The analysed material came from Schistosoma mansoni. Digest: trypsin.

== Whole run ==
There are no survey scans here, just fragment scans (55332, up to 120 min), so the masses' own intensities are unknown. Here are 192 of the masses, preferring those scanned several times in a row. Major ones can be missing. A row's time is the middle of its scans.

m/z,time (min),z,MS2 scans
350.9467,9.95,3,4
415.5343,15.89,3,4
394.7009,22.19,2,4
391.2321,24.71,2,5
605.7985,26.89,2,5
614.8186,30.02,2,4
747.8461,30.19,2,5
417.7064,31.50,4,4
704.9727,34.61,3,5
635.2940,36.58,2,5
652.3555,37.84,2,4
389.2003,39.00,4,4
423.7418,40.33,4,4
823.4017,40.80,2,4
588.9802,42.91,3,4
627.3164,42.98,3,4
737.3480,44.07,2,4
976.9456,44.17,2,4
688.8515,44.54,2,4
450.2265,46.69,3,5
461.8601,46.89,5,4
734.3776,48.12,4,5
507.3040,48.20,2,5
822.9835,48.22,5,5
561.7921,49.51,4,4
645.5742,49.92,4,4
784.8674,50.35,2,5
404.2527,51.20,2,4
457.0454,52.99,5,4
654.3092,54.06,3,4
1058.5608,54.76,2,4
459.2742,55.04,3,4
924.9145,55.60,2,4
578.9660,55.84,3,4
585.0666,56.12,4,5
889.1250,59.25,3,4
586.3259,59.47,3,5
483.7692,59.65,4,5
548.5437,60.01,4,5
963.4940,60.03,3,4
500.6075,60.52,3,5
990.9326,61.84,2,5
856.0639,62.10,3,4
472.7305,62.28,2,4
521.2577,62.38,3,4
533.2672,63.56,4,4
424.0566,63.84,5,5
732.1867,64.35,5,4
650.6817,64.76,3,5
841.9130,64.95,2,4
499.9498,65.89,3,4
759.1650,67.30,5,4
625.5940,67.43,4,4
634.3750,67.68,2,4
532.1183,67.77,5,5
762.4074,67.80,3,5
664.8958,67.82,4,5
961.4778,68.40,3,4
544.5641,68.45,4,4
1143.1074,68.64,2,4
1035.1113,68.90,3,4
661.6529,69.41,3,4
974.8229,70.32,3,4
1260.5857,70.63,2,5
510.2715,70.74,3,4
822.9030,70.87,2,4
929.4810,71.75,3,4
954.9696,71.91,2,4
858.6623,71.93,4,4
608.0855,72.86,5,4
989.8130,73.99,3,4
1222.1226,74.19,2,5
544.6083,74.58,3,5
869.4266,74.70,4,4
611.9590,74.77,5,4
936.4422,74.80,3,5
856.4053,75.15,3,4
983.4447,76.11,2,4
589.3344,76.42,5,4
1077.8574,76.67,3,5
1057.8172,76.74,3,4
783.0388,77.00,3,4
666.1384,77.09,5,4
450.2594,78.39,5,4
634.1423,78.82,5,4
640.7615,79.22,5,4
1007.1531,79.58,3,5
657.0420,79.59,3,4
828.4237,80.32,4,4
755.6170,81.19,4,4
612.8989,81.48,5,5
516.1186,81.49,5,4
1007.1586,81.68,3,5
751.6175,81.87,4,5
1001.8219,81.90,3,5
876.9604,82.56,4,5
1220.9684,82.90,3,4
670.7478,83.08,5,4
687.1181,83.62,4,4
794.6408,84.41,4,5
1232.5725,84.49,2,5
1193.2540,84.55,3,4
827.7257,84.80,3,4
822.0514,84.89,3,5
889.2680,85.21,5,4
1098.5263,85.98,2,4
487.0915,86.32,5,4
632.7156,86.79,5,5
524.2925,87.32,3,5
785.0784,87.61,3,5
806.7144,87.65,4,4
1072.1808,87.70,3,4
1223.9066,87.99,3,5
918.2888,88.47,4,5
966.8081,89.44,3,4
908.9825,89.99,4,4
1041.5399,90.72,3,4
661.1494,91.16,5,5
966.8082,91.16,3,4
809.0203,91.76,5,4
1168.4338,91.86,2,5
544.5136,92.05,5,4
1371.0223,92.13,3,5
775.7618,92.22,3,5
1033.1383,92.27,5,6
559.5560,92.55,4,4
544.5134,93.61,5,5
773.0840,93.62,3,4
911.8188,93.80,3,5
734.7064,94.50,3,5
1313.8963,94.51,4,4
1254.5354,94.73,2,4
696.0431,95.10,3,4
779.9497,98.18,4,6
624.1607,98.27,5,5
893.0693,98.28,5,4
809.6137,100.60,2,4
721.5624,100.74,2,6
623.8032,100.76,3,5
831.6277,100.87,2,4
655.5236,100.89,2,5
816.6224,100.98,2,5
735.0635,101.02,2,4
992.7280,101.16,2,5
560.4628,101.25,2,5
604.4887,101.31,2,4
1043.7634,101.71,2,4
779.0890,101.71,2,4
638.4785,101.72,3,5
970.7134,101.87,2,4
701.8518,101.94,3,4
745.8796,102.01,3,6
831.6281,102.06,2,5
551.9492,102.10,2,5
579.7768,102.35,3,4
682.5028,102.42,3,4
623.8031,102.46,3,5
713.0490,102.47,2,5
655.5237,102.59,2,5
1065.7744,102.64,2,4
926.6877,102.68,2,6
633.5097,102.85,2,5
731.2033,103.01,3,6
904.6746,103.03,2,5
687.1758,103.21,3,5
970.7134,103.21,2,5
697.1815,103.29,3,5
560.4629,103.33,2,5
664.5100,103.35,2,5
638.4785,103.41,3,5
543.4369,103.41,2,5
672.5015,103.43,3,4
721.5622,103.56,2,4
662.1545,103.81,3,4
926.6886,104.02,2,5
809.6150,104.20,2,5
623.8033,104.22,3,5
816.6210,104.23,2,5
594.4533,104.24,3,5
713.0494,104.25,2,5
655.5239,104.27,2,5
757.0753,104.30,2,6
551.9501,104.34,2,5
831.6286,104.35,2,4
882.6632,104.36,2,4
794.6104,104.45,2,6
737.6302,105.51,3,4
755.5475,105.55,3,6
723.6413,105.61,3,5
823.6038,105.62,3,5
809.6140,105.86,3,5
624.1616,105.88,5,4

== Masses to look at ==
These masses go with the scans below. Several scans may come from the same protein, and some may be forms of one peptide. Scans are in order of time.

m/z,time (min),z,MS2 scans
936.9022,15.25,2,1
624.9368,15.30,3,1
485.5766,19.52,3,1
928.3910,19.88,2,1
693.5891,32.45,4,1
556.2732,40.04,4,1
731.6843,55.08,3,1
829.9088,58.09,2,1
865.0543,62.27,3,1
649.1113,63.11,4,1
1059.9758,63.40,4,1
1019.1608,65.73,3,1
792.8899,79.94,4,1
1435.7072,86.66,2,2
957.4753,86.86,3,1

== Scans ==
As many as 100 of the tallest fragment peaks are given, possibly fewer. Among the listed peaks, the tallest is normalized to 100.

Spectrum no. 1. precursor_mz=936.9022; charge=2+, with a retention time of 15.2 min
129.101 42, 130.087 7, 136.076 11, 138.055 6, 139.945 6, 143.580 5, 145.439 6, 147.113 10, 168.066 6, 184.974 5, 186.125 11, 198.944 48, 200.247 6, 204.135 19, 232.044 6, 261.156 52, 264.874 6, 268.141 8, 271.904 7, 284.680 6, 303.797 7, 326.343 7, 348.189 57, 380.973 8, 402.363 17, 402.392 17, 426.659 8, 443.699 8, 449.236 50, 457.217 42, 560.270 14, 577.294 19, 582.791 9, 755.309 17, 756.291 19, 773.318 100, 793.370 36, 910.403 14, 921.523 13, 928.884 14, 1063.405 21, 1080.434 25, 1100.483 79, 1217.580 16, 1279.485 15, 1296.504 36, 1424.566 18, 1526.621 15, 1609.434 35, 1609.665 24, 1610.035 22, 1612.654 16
Best candidate: QRGDNSDGSYSEQTSGGK
Confidence: confident
From: Uncharacterized protein (A0A5K4EXR0)
Marked peaks: b7 (773.318) | y11 (1100.483) | y4 (348.189) | y3 (261.156) | y5 (449.236) | b4 (457.217) | y1-H2O (129.101) | b12 (1296.504) | y8 (793.370) | b10 (1080.434) | b10-NH3 (1063.405) | y2 (204.135) | b7-NH3 (756.291) | y6 (577.294) | b13 (1424.566) | b7-H2O (755.309) | b15 (1612.654) | b12-NH3 (1279.485) | y6-NH3 (560.270) | Imm-Y (136.076) | y2-H2O (186.125) | y1 (147.113) | b2-NH3 (268.141) | y1-NH3 (130.087)

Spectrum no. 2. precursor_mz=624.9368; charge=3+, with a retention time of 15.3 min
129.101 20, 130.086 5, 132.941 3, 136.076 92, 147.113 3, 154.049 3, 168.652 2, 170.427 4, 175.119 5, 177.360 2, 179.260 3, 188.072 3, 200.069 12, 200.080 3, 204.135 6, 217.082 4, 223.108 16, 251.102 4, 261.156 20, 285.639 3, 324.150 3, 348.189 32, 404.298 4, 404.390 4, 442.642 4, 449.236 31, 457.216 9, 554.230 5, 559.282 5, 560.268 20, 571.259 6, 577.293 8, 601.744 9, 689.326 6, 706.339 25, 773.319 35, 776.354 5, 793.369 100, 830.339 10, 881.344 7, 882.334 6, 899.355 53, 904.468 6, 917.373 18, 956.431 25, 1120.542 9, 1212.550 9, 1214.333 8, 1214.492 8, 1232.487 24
Same neutral mass as scan 1, in a different charge state and at about the same time. Shared peaks include that scan's b7, y1, y2, y3, y4, y5, y6 and y8.
Best candidate: QRGDNSDGSYSEQTSGGK
Confidence: confident
From: Uncharacterized protein (A0A5K4EXR0)
Marked peaks: y8 (793.369) | Imm-Y (136.076) | b9-H2O (899.355) | b7 (773.319) | y4 (348.189) | y5 (449.236) | y9 (956.431) | y7 (706.339) | y6-NH3 (560.268) | y3 (261.156) | y1-H2O (129.101) | b9 (917.373) | internal-SY-CO (223.108) | b8 (830.339) | b4 (457.216) | y6 (577.293) | b5 (571.259) | y2 (204.135) | y1-NH3 (130.086) | b5-NH3 (554.230) | y6-H2O (559.282) | internal-SY (251.102) | internal-SE (217.082) | y1 (147.113)

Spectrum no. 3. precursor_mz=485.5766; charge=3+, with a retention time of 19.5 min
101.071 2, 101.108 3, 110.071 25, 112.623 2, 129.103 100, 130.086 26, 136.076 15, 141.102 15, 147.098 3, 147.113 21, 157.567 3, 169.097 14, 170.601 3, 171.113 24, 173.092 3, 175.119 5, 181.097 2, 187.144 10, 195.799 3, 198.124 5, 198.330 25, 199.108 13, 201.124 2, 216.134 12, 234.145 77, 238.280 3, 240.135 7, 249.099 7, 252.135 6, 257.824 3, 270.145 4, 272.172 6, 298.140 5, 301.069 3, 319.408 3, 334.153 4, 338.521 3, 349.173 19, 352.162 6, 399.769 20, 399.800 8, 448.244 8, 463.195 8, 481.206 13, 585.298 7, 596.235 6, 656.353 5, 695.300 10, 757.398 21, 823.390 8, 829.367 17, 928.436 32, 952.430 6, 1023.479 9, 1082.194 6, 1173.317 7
Best candidate: TPAEKVDEHVDSK
Confidence: confident
From: ATP-dependent Clp protease proteolytic subunit (A0A3Q0KVD5)
Marked peaks: y1-H2O (129.103) | y2 (234.145) | y8 (928.436) | y1-NH3 (130.086) | Imm-H (110.071) | a2 (171.113) | y1 (147.113) | y3 (349.173) | y7 (829.367) | internal-PA-CO (141.102) | internal-PA (169.097) | b2 (199.108) | internal-VDEH (481.206) | y2-H2O (216.134) | y4 (448.244) | y5 (585.298) | internal-HVD (352.162) | b3-H2O (252.135) | internal-PAE (298.140) | b3 (270.145) | Imm-K (101.108) | b2-H2O (181.097)

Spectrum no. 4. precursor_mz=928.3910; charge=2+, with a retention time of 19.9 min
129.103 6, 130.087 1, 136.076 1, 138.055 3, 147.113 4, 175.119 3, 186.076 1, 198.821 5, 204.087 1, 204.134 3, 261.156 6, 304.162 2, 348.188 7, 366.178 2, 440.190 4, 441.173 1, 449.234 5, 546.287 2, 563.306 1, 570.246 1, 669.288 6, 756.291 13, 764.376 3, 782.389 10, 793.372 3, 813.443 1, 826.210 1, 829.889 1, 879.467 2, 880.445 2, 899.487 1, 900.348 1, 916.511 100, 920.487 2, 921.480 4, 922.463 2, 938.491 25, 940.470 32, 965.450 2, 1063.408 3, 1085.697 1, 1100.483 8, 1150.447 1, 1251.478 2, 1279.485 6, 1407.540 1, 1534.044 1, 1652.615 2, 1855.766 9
Relative to scan 2, this peptide measures about 17.02 Da lighter. The peaks in common include scan 2's y1, y2, y3, y4, y5 and y8. Shifted by that mass: scan 2's b4 to 440.190, b7 to 756.291, b9 to 900.348.
Best candidate: [-17.0265]-QRGDNSDGSYSEQTSGGK
Confidence: confident
From: Uncharacterized protein (A0A5K4EXR0)
Marked peaks: b7 (756.291) | precursor (1855.766) | y11 (1100.483) | y4 (348.188) | b12 (1279.485) | y3 (261.156) | y1-H2O (129.103) | y5 (449.234) | b4 (440.190) | y1 (147.113) | b10 (1063.408) | y8 (793.372) | y2 (204.134) | b13 (1407.540) | b11 (1150.447) | b9 (900.348) | y1-NH3 (130.087) | Imm-Y (136.076)

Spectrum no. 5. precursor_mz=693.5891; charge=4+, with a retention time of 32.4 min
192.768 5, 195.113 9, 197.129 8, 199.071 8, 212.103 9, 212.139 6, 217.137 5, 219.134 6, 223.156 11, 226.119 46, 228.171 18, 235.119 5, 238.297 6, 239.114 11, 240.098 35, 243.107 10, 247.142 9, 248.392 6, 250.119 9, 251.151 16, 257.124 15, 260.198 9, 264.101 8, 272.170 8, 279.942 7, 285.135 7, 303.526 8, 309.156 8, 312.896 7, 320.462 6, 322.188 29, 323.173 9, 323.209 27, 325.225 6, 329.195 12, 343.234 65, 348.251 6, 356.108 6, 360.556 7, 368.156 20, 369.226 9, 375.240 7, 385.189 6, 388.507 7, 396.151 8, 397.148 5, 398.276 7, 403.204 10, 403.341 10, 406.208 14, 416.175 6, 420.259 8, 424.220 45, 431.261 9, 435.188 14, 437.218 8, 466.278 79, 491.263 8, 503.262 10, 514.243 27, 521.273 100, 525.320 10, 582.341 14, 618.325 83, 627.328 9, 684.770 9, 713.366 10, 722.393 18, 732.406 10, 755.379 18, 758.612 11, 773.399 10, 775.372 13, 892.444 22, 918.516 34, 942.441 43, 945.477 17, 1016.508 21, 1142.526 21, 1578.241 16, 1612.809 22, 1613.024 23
Best candidate: ESKPPPPQQQQQQQSYHQIHLMN
Confidence: probable
From: Aspartyl aminopeptidase (A0A5K4F0Y0)
Marked peaks: b5-H2O (521.273) | b6-H2O (618.325) | b4-H2O (424.220) | y4 (514.243) | internal-KPP (323.209) | y7 (892.444) | y6 (755.379) | y5 (627.328) | internal-PPQ (323.173) | internal-KPPP (420.259) | y2 (264.101) | b2-H2O (199.071)

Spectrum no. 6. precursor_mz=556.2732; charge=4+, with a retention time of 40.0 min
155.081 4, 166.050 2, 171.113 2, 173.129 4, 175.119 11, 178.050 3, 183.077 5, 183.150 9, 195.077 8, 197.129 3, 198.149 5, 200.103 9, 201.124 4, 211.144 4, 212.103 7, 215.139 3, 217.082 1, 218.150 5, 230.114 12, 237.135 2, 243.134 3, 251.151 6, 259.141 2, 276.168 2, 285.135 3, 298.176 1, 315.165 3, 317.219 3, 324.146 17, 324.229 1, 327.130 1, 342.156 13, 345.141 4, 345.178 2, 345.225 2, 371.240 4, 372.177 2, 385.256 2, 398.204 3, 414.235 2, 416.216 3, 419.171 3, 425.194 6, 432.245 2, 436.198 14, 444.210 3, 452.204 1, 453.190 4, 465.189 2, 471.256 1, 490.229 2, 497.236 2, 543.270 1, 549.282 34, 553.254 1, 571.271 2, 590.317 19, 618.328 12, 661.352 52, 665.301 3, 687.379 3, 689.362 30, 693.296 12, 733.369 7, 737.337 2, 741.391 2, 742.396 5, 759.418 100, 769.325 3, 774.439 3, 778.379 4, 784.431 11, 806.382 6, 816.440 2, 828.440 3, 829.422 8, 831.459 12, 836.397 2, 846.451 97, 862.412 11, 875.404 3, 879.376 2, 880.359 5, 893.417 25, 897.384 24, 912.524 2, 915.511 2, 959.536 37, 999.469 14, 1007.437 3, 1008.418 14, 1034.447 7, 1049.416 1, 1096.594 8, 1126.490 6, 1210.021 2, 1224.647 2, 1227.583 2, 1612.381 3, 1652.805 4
Best candidate: TQGFHPNSEQHLSPILC[+57.0215]TR
Confidence: confident
From: Aspartyl aminopeptidase (A0A5K4F0Y0)
Marked peaks: y6 (759.418) | y7 (846.451) | y8 (959.536) | y4 (549.282) | y3 (436.198) | internal-GFH (342.156) | b2 (230.114) | internal-PNSEQH (693.296) | y1 (175.119) | internal-PI-CO (183.150) | y7-NH3 (829.422) | y9 (1096.594) | b2-H2O (212.103) | b10 (1126.490) | internal-HL (251.151) | y6-NH3 (742.396) | internal-LS-CO (173.129) | internal-LS (201.124) | internal-PI (211.144) | internal-SEQ (345.141) | y3-NH3 (419.171) | y7-H2O (828.440) | internal-FH (285.135) | y2 (276.168) | y10 (1224.647) | a3 (259.141) | internal-SE (217.082) | b5-H2O (553.254) | internal-PIL (324.229) | internal-LSP (298.176) | internal-SEQ-H2O (327.130)

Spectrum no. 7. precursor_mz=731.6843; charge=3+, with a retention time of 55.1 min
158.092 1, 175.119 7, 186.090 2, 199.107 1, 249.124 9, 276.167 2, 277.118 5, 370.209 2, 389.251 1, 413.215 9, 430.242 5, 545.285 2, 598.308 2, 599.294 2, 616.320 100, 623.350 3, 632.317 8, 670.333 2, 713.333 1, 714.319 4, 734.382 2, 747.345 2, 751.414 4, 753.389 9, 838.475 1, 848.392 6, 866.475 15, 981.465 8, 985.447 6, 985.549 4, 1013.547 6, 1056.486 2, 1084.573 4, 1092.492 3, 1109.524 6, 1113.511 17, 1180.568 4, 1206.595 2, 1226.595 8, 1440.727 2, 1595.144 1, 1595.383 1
Best candidate: FETGNGFTLLGAHTDSPC[+57.0215]LR
Confidence: confident
From: Aspartyl aminopeptidase (A0A5K4F0Y0)
Marked peaks: y10 (1113.511) | a2 (249.124) | y11 (1226.595) | y5 (632.317) | y1 (175.119) | y7 (848.392) | y8 (985.447) | b2 (277.118) | y6 (747.345) | y9 (1056.486) | y4 (545.285) | y13 (1440.727) | y12++ (670.333) | y1-NH3 (158.092)
Apparently also in the isolation window: AAVREPELFAQDDQSFLTR [z=3] - y2 (276.167) | y3 (389.251) | y5 (623.350) | y6 (751.414) | b7 (753.389) | b8 (866.475) | y8 (981.465) | b9 (1013.547) | b10 (1084.573) | y9 (1109.524)

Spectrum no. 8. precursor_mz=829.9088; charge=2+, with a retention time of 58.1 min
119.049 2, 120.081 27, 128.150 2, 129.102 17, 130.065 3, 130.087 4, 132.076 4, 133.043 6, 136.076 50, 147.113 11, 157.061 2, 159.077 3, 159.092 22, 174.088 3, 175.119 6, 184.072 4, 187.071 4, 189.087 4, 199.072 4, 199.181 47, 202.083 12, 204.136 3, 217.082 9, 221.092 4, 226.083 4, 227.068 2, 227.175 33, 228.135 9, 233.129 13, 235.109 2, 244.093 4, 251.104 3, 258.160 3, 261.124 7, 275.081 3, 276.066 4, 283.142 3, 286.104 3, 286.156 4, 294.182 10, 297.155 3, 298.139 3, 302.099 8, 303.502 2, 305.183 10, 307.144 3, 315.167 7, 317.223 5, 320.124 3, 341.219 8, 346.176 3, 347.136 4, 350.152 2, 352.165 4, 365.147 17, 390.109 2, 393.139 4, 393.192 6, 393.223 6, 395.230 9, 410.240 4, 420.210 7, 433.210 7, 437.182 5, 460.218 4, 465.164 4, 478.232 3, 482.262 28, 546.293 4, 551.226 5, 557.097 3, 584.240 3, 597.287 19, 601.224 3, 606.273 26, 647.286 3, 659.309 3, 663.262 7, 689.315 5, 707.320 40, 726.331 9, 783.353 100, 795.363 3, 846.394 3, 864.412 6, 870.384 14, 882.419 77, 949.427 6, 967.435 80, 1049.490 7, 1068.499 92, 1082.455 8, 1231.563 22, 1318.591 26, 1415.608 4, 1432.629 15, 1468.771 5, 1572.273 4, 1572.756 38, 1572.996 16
Best candidate: ILNSYWVGEDSTFK
Confidence: confident
From: Ribosomal protein L15 (Q15ET9)
Marked peaks: y7 (783.353) | y9 (1068.499) | y8 (882.419) | Imm-Y (136.076) | a2 (199.181) | b2 (227.175) | y4 (482.262) | Imm-F (120.081) | y11 (1318.591) | y10 (1231.563) | Imm-W (159.092) | y5 (597.287) | y1-H2O (129.102) | internal-NSY (365.147) | y12 (1432.629) | internal-NS (202.083) | y1 (147.113) | y2 (294.182) | internal-LN (228.135) | y6 (726.331) | y3 (395.230) | b3 (341.219) | internal-GED (302.099) | internal-LNS (315.167) | y8-H2O (864.412) | internal-SYW (437.182) | internal-NSYW (551.226) | internal-ST (189.087) | internal-NSY-H2O (347.136) | b4-H2O (410.240) | internal-NS-H2O (184.072) | y1-NH3 (130.087) | internal-GE (187.071) | y12-NH3 (1415.608) | internal-WV (286.156) | internal-LNS-H2O (297.155) | internal-NS-CO (174.088) | internal-WV-CO (258.160) | internal-GE-CO (159.077) | internal-LNSY (478.232) | internal-SY (251.104) | internal-YW (350.152)
Apparently also in the isolation window: YGEDFGFVSENC[+57.0215]DPYTGEDTGK [z=3] - y2 (204.136) | b2 (221.092) | y3 (305.183) | y4 (420.210) | b4 (465.164) | y6 (606.273) | y7 (707.320) | y8 (870.384) | y9 (967.435)

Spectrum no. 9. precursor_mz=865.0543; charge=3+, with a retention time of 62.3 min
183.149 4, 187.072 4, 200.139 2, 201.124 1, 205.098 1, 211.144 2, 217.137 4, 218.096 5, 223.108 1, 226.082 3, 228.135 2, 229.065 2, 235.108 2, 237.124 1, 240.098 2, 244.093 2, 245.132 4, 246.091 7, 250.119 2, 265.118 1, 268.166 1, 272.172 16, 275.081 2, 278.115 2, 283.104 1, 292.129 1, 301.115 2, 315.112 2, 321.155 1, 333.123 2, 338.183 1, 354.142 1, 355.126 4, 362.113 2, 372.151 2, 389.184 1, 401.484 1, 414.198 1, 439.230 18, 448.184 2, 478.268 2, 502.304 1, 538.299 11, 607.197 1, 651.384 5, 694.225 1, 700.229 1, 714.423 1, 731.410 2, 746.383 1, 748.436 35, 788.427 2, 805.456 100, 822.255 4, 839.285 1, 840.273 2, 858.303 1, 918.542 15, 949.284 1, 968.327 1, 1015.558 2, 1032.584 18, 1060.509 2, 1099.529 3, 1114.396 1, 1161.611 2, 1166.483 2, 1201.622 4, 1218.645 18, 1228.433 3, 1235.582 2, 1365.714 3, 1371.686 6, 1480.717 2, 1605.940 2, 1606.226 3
Best candidate: NMSNC[+57.0215]SYQQDFGENLGPLVTYR
Confidence: confident
From: Uncharacterized protein (A0A5K4EXR0)
Marked peaks: y7 (805.456) | y6 (748.436) | y9 (1032.584) | y3 (439.230) | y11 (1218.645) | y8 (918.542) | y4 (538.299) | b2 (246.091) | y5 (651.384) | a2 (218.096) | y11-NH3 (1201.622) | internal-GE (187.072) | internal-PL-CO (183.149) | b10 (1228.433) | y12 (1365.714) | internal-QD (244.093) | b7-NH3 (840.273) | y9-NH3 (1015.558) | b2-NH3 (229.065) | internal-NC[+57.0215] (275.081) | internal-PL (211.144) | internal-GEN (301.115) | internal-NL-CO (200.139) | internal-NL (228.135) | internal-QDFG (448.184) | b3 (333.123) | y7-NH3 (788.427) | y6-NH3 (731.410) | internal-QQD (372.151) | b3-H2O (315.112) | internal-SNC[+57.0215] (362.113) | y2-NH3 (321.155) | b8-NH3 (968.327) | b5 (607.197) | internal-GENL (414.198) | b6 (694.225) | b7-H2O (839.285) | internal-FG (205.098) | internal-TY (265.118) | internal-LGP (268.166) | internal-VT (201.124) | y2 (338.183) | internal-YQ (292.129) | internal-TY-CO (237.124) | internal-GEN-H2O (283.104)

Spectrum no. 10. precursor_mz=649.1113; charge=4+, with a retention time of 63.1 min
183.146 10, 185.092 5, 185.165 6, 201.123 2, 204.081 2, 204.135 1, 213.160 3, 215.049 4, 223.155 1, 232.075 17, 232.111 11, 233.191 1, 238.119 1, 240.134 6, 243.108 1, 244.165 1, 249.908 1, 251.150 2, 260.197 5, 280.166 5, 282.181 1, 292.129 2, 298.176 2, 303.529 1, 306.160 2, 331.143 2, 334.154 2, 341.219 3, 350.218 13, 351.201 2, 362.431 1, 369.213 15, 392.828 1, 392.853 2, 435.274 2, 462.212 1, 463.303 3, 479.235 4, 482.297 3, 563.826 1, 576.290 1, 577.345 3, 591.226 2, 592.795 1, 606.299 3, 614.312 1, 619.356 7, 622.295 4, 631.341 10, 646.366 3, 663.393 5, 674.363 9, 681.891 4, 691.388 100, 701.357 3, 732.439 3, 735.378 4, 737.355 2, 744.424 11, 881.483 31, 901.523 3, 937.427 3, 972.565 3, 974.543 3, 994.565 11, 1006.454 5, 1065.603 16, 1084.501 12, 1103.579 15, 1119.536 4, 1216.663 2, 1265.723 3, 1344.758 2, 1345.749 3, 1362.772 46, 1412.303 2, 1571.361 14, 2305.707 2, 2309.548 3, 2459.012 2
Best candidate: LVHINNPIAC[+57.0215]VPSLAIHLNQEIK
Confidence: confident
From: Aspartyl aminopeptidase (A0A5K4F0Y0)
Marked peaks: b6 (691.388) | y12 (1362.772) | y7 (881.483) | internal-AC[+57.0215] (232.075) | y9 (1065.603) | internal-PSLA (369.213) | b3 (350.218) | y6 (744.424) | y8 (994.565) | y5 (631.341) | b6-NH3 (674.363) | internal-PSLAIH (619.356) | a2 (185.165) | y2 (260.197) | internal-PS (185.092) | internal-PSL-H2O (280.166) | a6 (663.393) | internal-HINN (479.235) | y12++ (681.891) | internal-PSLAI (482.297) | b5 (577.345) | b8 (901.523) | y11 (1265.723) | b9 (972.565) | y12-NH3 (1345.749) | b2 (213.160) | b4 (463.303) | y12-H2O (1344.758) | internal-PSL (298.176) | internal-SL (201.123) | internal-AC[+57.0215]V (331.143) | internal-HI (251.150) | internal-LAIH (435.274) | internal-AC[+57.0215]-CO (204.081) | y5-NH3 (614.312) | internal-PIA (282.181) | internal-HI-CO (223.155) | internal-NQ (243.108)

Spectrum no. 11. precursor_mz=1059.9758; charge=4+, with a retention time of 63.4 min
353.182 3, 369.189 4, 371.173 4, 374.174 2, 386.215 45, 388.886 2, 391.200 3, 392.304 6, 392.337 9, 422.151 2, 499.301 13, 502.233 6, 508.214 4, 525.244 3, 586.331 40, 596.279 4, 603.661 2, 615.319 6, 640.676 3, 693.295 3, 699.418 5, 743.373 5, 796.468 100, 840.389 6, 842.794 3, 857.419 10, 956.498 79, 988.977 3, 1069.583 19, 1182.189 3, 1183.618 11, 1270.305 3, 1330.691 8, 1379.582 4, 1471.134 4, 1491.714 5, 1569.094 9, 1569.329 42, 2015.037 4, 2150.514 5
Best candidate: LMEQLQNPNAQNANTTEC[+57.0215]GNDSTNTC[+57.0215]FNIC[+57.0215]PISLPNR
Confidence: probable
From: Aspartyl aminopeptidase (A0A5K4F0Y0)
Marked peaks: y7 (796.468) | y8 (956.498) | y3 (386.215) | y5 (586.331) | y9 (1069.583) | y4 (499.301) | y10 (1183.618) | b7 (857.419) | y11 (1330.691) | b7-NH3 (840.389) | b4 (502.233) | b5 (615.319) | b6 (743.373) | y6 (699.418) | y3-NH3 (369.189) | internal-IC[+57.0215]P (371.173) | internal-PNAQNA (596.279) | internal-PNAQN (525.244) | internal-C[+57.0215]FN (422.151) | b3 (374.174)

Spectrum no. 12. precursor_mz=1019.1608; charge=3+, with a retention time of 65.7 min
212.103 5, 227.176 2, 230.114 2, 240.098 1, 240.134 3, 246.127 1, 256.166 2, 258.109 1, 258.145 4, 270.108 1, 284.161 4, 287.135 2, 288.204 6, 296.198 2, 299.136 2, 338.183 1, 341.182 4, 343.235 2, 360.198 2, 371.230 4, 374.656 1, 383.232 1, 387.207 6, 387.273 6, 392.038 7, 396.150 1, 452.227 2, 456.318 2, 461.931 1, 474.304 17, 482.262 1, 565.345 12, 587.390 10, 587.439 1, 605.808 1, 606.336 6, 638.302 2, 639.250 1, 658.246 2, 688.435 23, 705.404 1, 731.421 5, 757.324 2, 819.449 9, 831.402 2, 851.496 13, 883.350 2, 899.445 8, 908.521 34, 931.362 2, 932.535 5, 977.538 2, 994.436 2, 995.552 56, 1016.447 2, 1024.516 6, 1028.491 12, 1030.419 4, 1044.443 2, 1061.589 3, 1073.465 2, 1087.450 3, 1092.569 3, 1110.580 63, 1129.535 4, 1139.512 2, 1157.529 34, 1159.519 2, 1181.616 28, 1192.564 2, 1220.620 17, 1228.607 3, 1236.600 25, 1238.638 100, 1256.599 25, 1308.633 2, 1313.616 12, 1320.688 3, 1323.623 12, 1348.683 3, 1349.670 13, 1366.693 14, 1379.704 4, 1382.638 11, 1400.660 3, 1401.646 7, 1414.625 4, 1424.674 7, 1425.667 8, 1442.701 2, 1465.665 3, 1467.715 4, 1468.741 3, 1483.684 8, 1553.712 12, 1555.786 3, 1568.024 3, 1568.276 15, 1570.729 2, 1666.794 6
Best candidate: LLC[+57.0215]LFDHEEVGSTSTQGADSGYTLSVIR
Confidence: confident
From: Aspartyl aminopeptidase (A0A5K4F0Y0)
Marked peaks: y12 (1238.638) | y10 (1110.580) | y9 (995.552) | b9 (1157.529) | y8 (908.521) | y11 (1181.616) | b10 (1256.599) | y6 (688.435) | y4 (474.304) | y12-H2O (1220.620) | y13 (1366.693) | y7 (851.496) | y13-NH3 (1349.670) | b8 (1028.491) | b11 (1313.616) | b12-H2O (1382.638) | y5 (587.390) | b13-H2O (1483.684) | b7 (899.445) | b3 (387.207) | y2 (288.204) | y3 (387.273) | internal-TQ-H2O (212.103) | a9 (1129.535) | b12 (1400.660) | a10 (1228.607) | y10-H2O (1092.569) | y13-H2O (1348.683) | b2 (227.176) | b14-H2O (1570.729) | internal-TQG (287.135) | y9-H2O (977.538) | b9-H2O (1139.512) | internal-TQ (230.114) | internal-HEE (396.150)

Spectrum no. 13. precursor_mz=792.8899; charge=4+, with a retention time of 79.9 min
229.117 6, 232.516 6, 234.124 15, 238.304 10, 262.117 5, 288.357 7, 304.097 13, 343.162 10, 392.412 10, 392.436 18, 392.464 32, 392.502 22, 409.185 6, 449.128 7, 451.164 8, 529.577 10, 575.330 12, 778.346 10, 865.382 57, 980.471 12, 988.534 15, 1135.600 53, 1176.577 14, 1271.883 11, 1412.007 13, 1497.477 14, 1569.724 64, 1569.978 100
Best candidate: LDNLFN[+0.9840]SYAGLHGFIESLPTLSSEC[+57.0215]NIR
Confidence: possible
Alternatives: LDNLFNSYAGLHGFIESLPTLSSEC[+57.0215]NIR isolated at M+1 [unlikely]; LDN[+0.9840]LFNSYAGLHGFIESLPTLSSEC[+57.0215]NIR [unlikely]
The extra dalton could be deamidation or an isotope peak.
From: Aspartyl aminopeptidase (A0A5K4F0Y0), if the peptide is right
Marked peaks (first sequence): y7 (865.382) | y10 (1176.577) | y17++ (980.471) | y6 (778.346) | b3 (343.162) | b2 (229.117)

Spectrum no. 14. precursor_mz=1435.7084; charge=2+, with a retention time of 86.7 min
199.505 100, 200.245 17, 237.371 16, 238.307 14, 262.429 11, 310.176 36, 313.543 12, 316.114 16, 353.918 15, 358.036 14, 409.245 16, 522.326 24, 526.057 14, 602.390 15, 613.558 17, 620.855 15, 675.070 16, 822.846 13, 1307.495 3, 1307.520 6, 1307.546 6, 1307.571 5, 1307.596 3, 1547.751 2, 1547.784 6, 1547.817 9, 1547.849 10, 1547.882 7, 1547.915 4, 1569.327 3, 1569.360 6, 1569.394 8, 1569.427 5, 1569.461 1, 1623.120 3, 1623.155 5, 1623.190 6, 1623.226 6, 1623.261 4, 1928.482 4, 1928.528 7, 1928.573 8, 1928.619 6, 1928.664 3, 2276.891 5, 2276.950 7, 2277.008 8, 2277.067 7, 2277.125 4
Best candidate: STDEAYIDLSNNPMIDGLAQTVLVYK
Confidence: possible
From: Uncharacterized protein (A0A5K4EXR0), if the peptide is right
Marked peaks: y2 (310.176) | y4 (522.326) | y3 (409.245) | y14 (1547.849)

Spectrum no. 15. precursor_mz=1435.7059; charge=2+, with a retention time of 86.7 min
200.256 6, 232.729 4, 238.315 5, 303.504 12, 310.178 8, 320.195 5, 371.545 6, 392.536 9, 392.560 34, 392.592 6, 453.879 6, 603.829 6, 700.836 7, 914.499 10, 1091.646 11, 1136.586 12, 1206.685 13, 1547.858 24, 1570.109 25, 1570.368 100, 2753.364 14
Best candidate: STDEAYIDLSNNPMIDGLAQTVLVYK
Confidence: possible
From: Uncharacterized protein (A0A5K4EXR0), if the peptide is right
Marked peaks: y14 (1547.858) | y11 (1206.685) | y10 (1091.646) | y2 (310.178)

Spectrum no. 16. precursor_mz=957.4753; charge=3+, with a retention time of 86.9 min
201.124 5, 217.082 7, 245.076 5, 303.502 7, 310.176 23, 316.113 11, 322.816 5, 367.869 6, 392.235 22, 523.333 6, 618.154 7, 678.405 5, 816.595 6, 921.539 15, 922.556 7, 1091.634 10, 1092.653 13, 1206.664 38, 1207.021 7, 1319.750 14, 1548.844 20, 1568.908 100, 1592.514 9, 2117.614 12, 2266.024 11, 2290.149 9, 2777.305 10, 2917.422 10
Best candidate: STDEAYIDLSNNPMIDGLAQTVLVYK
Confidence: possible
From: Uncharacterized protein (A0A5K4EXR0), if the peptide is right
Marked peaks: y11 (1206.664) | y2 (310.176) | y8 (921.539) | y12 (1319.750) | internal-DEA (316.113) | y10 (1091.634)

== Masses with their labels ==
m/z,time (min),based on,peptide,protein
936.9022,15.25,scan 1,QRGDNSDGSYSEQTSGGK,Uncharacterized protein (A0A5K4EXR0)
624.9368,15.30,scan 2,QRGDNSDGSYSEQTSGGK,Uncharacterized protein (A0A5K4EXR0)
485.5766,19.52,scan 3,TPAEKVDEHVDSK,ATP-dependent Clp protease proteolytic subunit (A0A3Q0KVD5)
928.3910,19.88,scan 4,[-17.0265]-QRGDNSDGSYSEQTSGGK,Uncharacterized protein (A0A5K4EXR0)
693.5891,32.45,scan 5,ESKPPPPQQQQQQQSYHQIHLMN,Aspartyl aminopeptidase (A0A5K4F0Y0)
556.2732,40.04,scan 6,TQGFHPNSEQHLSPILC[+57.0215]TR,Aspartyl aminopeptidase (A0A5K4F0Y0)
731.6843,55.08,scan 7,FETGNGFTLLGAHTDSPC[+57.0215]LR,Aspartyl aminopeptidase (A0A5K4F0Y0)
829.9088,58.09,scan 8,ILNSYWVGEDSTFK,Ribosomal protein L15 (Q15ET9)
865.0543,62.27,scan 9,NMSNC[+57.0215]SYQQDFGENLGPLVTYR,Uncharacterized protein (A0A5K4EXR0)
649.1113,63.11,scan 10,LVHINNPIAC[+57.0215]VPSLAIHLNQEIK,Aspartyl aminopeptidase (A0A5K4F0Y0)
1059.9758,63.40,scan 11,LMEQLQNPNAQNANTTEC[+57.0215]GNDSTNTC[+57.0215]FNIC[+57.0215]PISLPNR,Aspartyl aminopeptidase (A0A5K4F0Y0)
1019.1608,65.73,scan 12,LLC[+57.0215]LFDHEEVGSTSTQGADSGYTLSVIR,Aspartyl aminopeptidase (A0A5K4F0Y0)
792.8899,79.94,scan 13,LDNLFN[+0.9840]SYAGLHGFIESLPTLSSEC[+57.0215]NIR (only a guess),"Aspartyl aminopeptidase (A0A5K4F0Y0), if the peptide is right"
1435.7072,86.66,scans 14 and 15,STDEAYIDLSNNPMIDGLAQTVLVYK (uncertain),"Uncharacterized protein (A0A5K4EXR0), if the peptide is right"
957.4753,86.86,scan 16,STDEAYIDLSNNPMIDGLAQTVLVYK (uncertain),"Uncharacterized protein (A0A5K4EXR0), if the peptide is right"

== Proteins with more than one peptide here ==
- Scans 1, 2, 4 and 9: 2 peptides of Uncharacterized protein (A0A5K4EXR0). These scans cover residues 58-97 of its 110 residues. Scans 14, 15 and 16 may belong here too.
- Scans 5, 6, 7, 10, 11 and 12: 6 peptides of Aspartyl aminopeptidase (A0A5K4F0Y0). These scans cover residues 1047-1066, 1118-1196, 1274-1301 and 1479-1501 of its 1501 residues. Scan 13 may belong here too.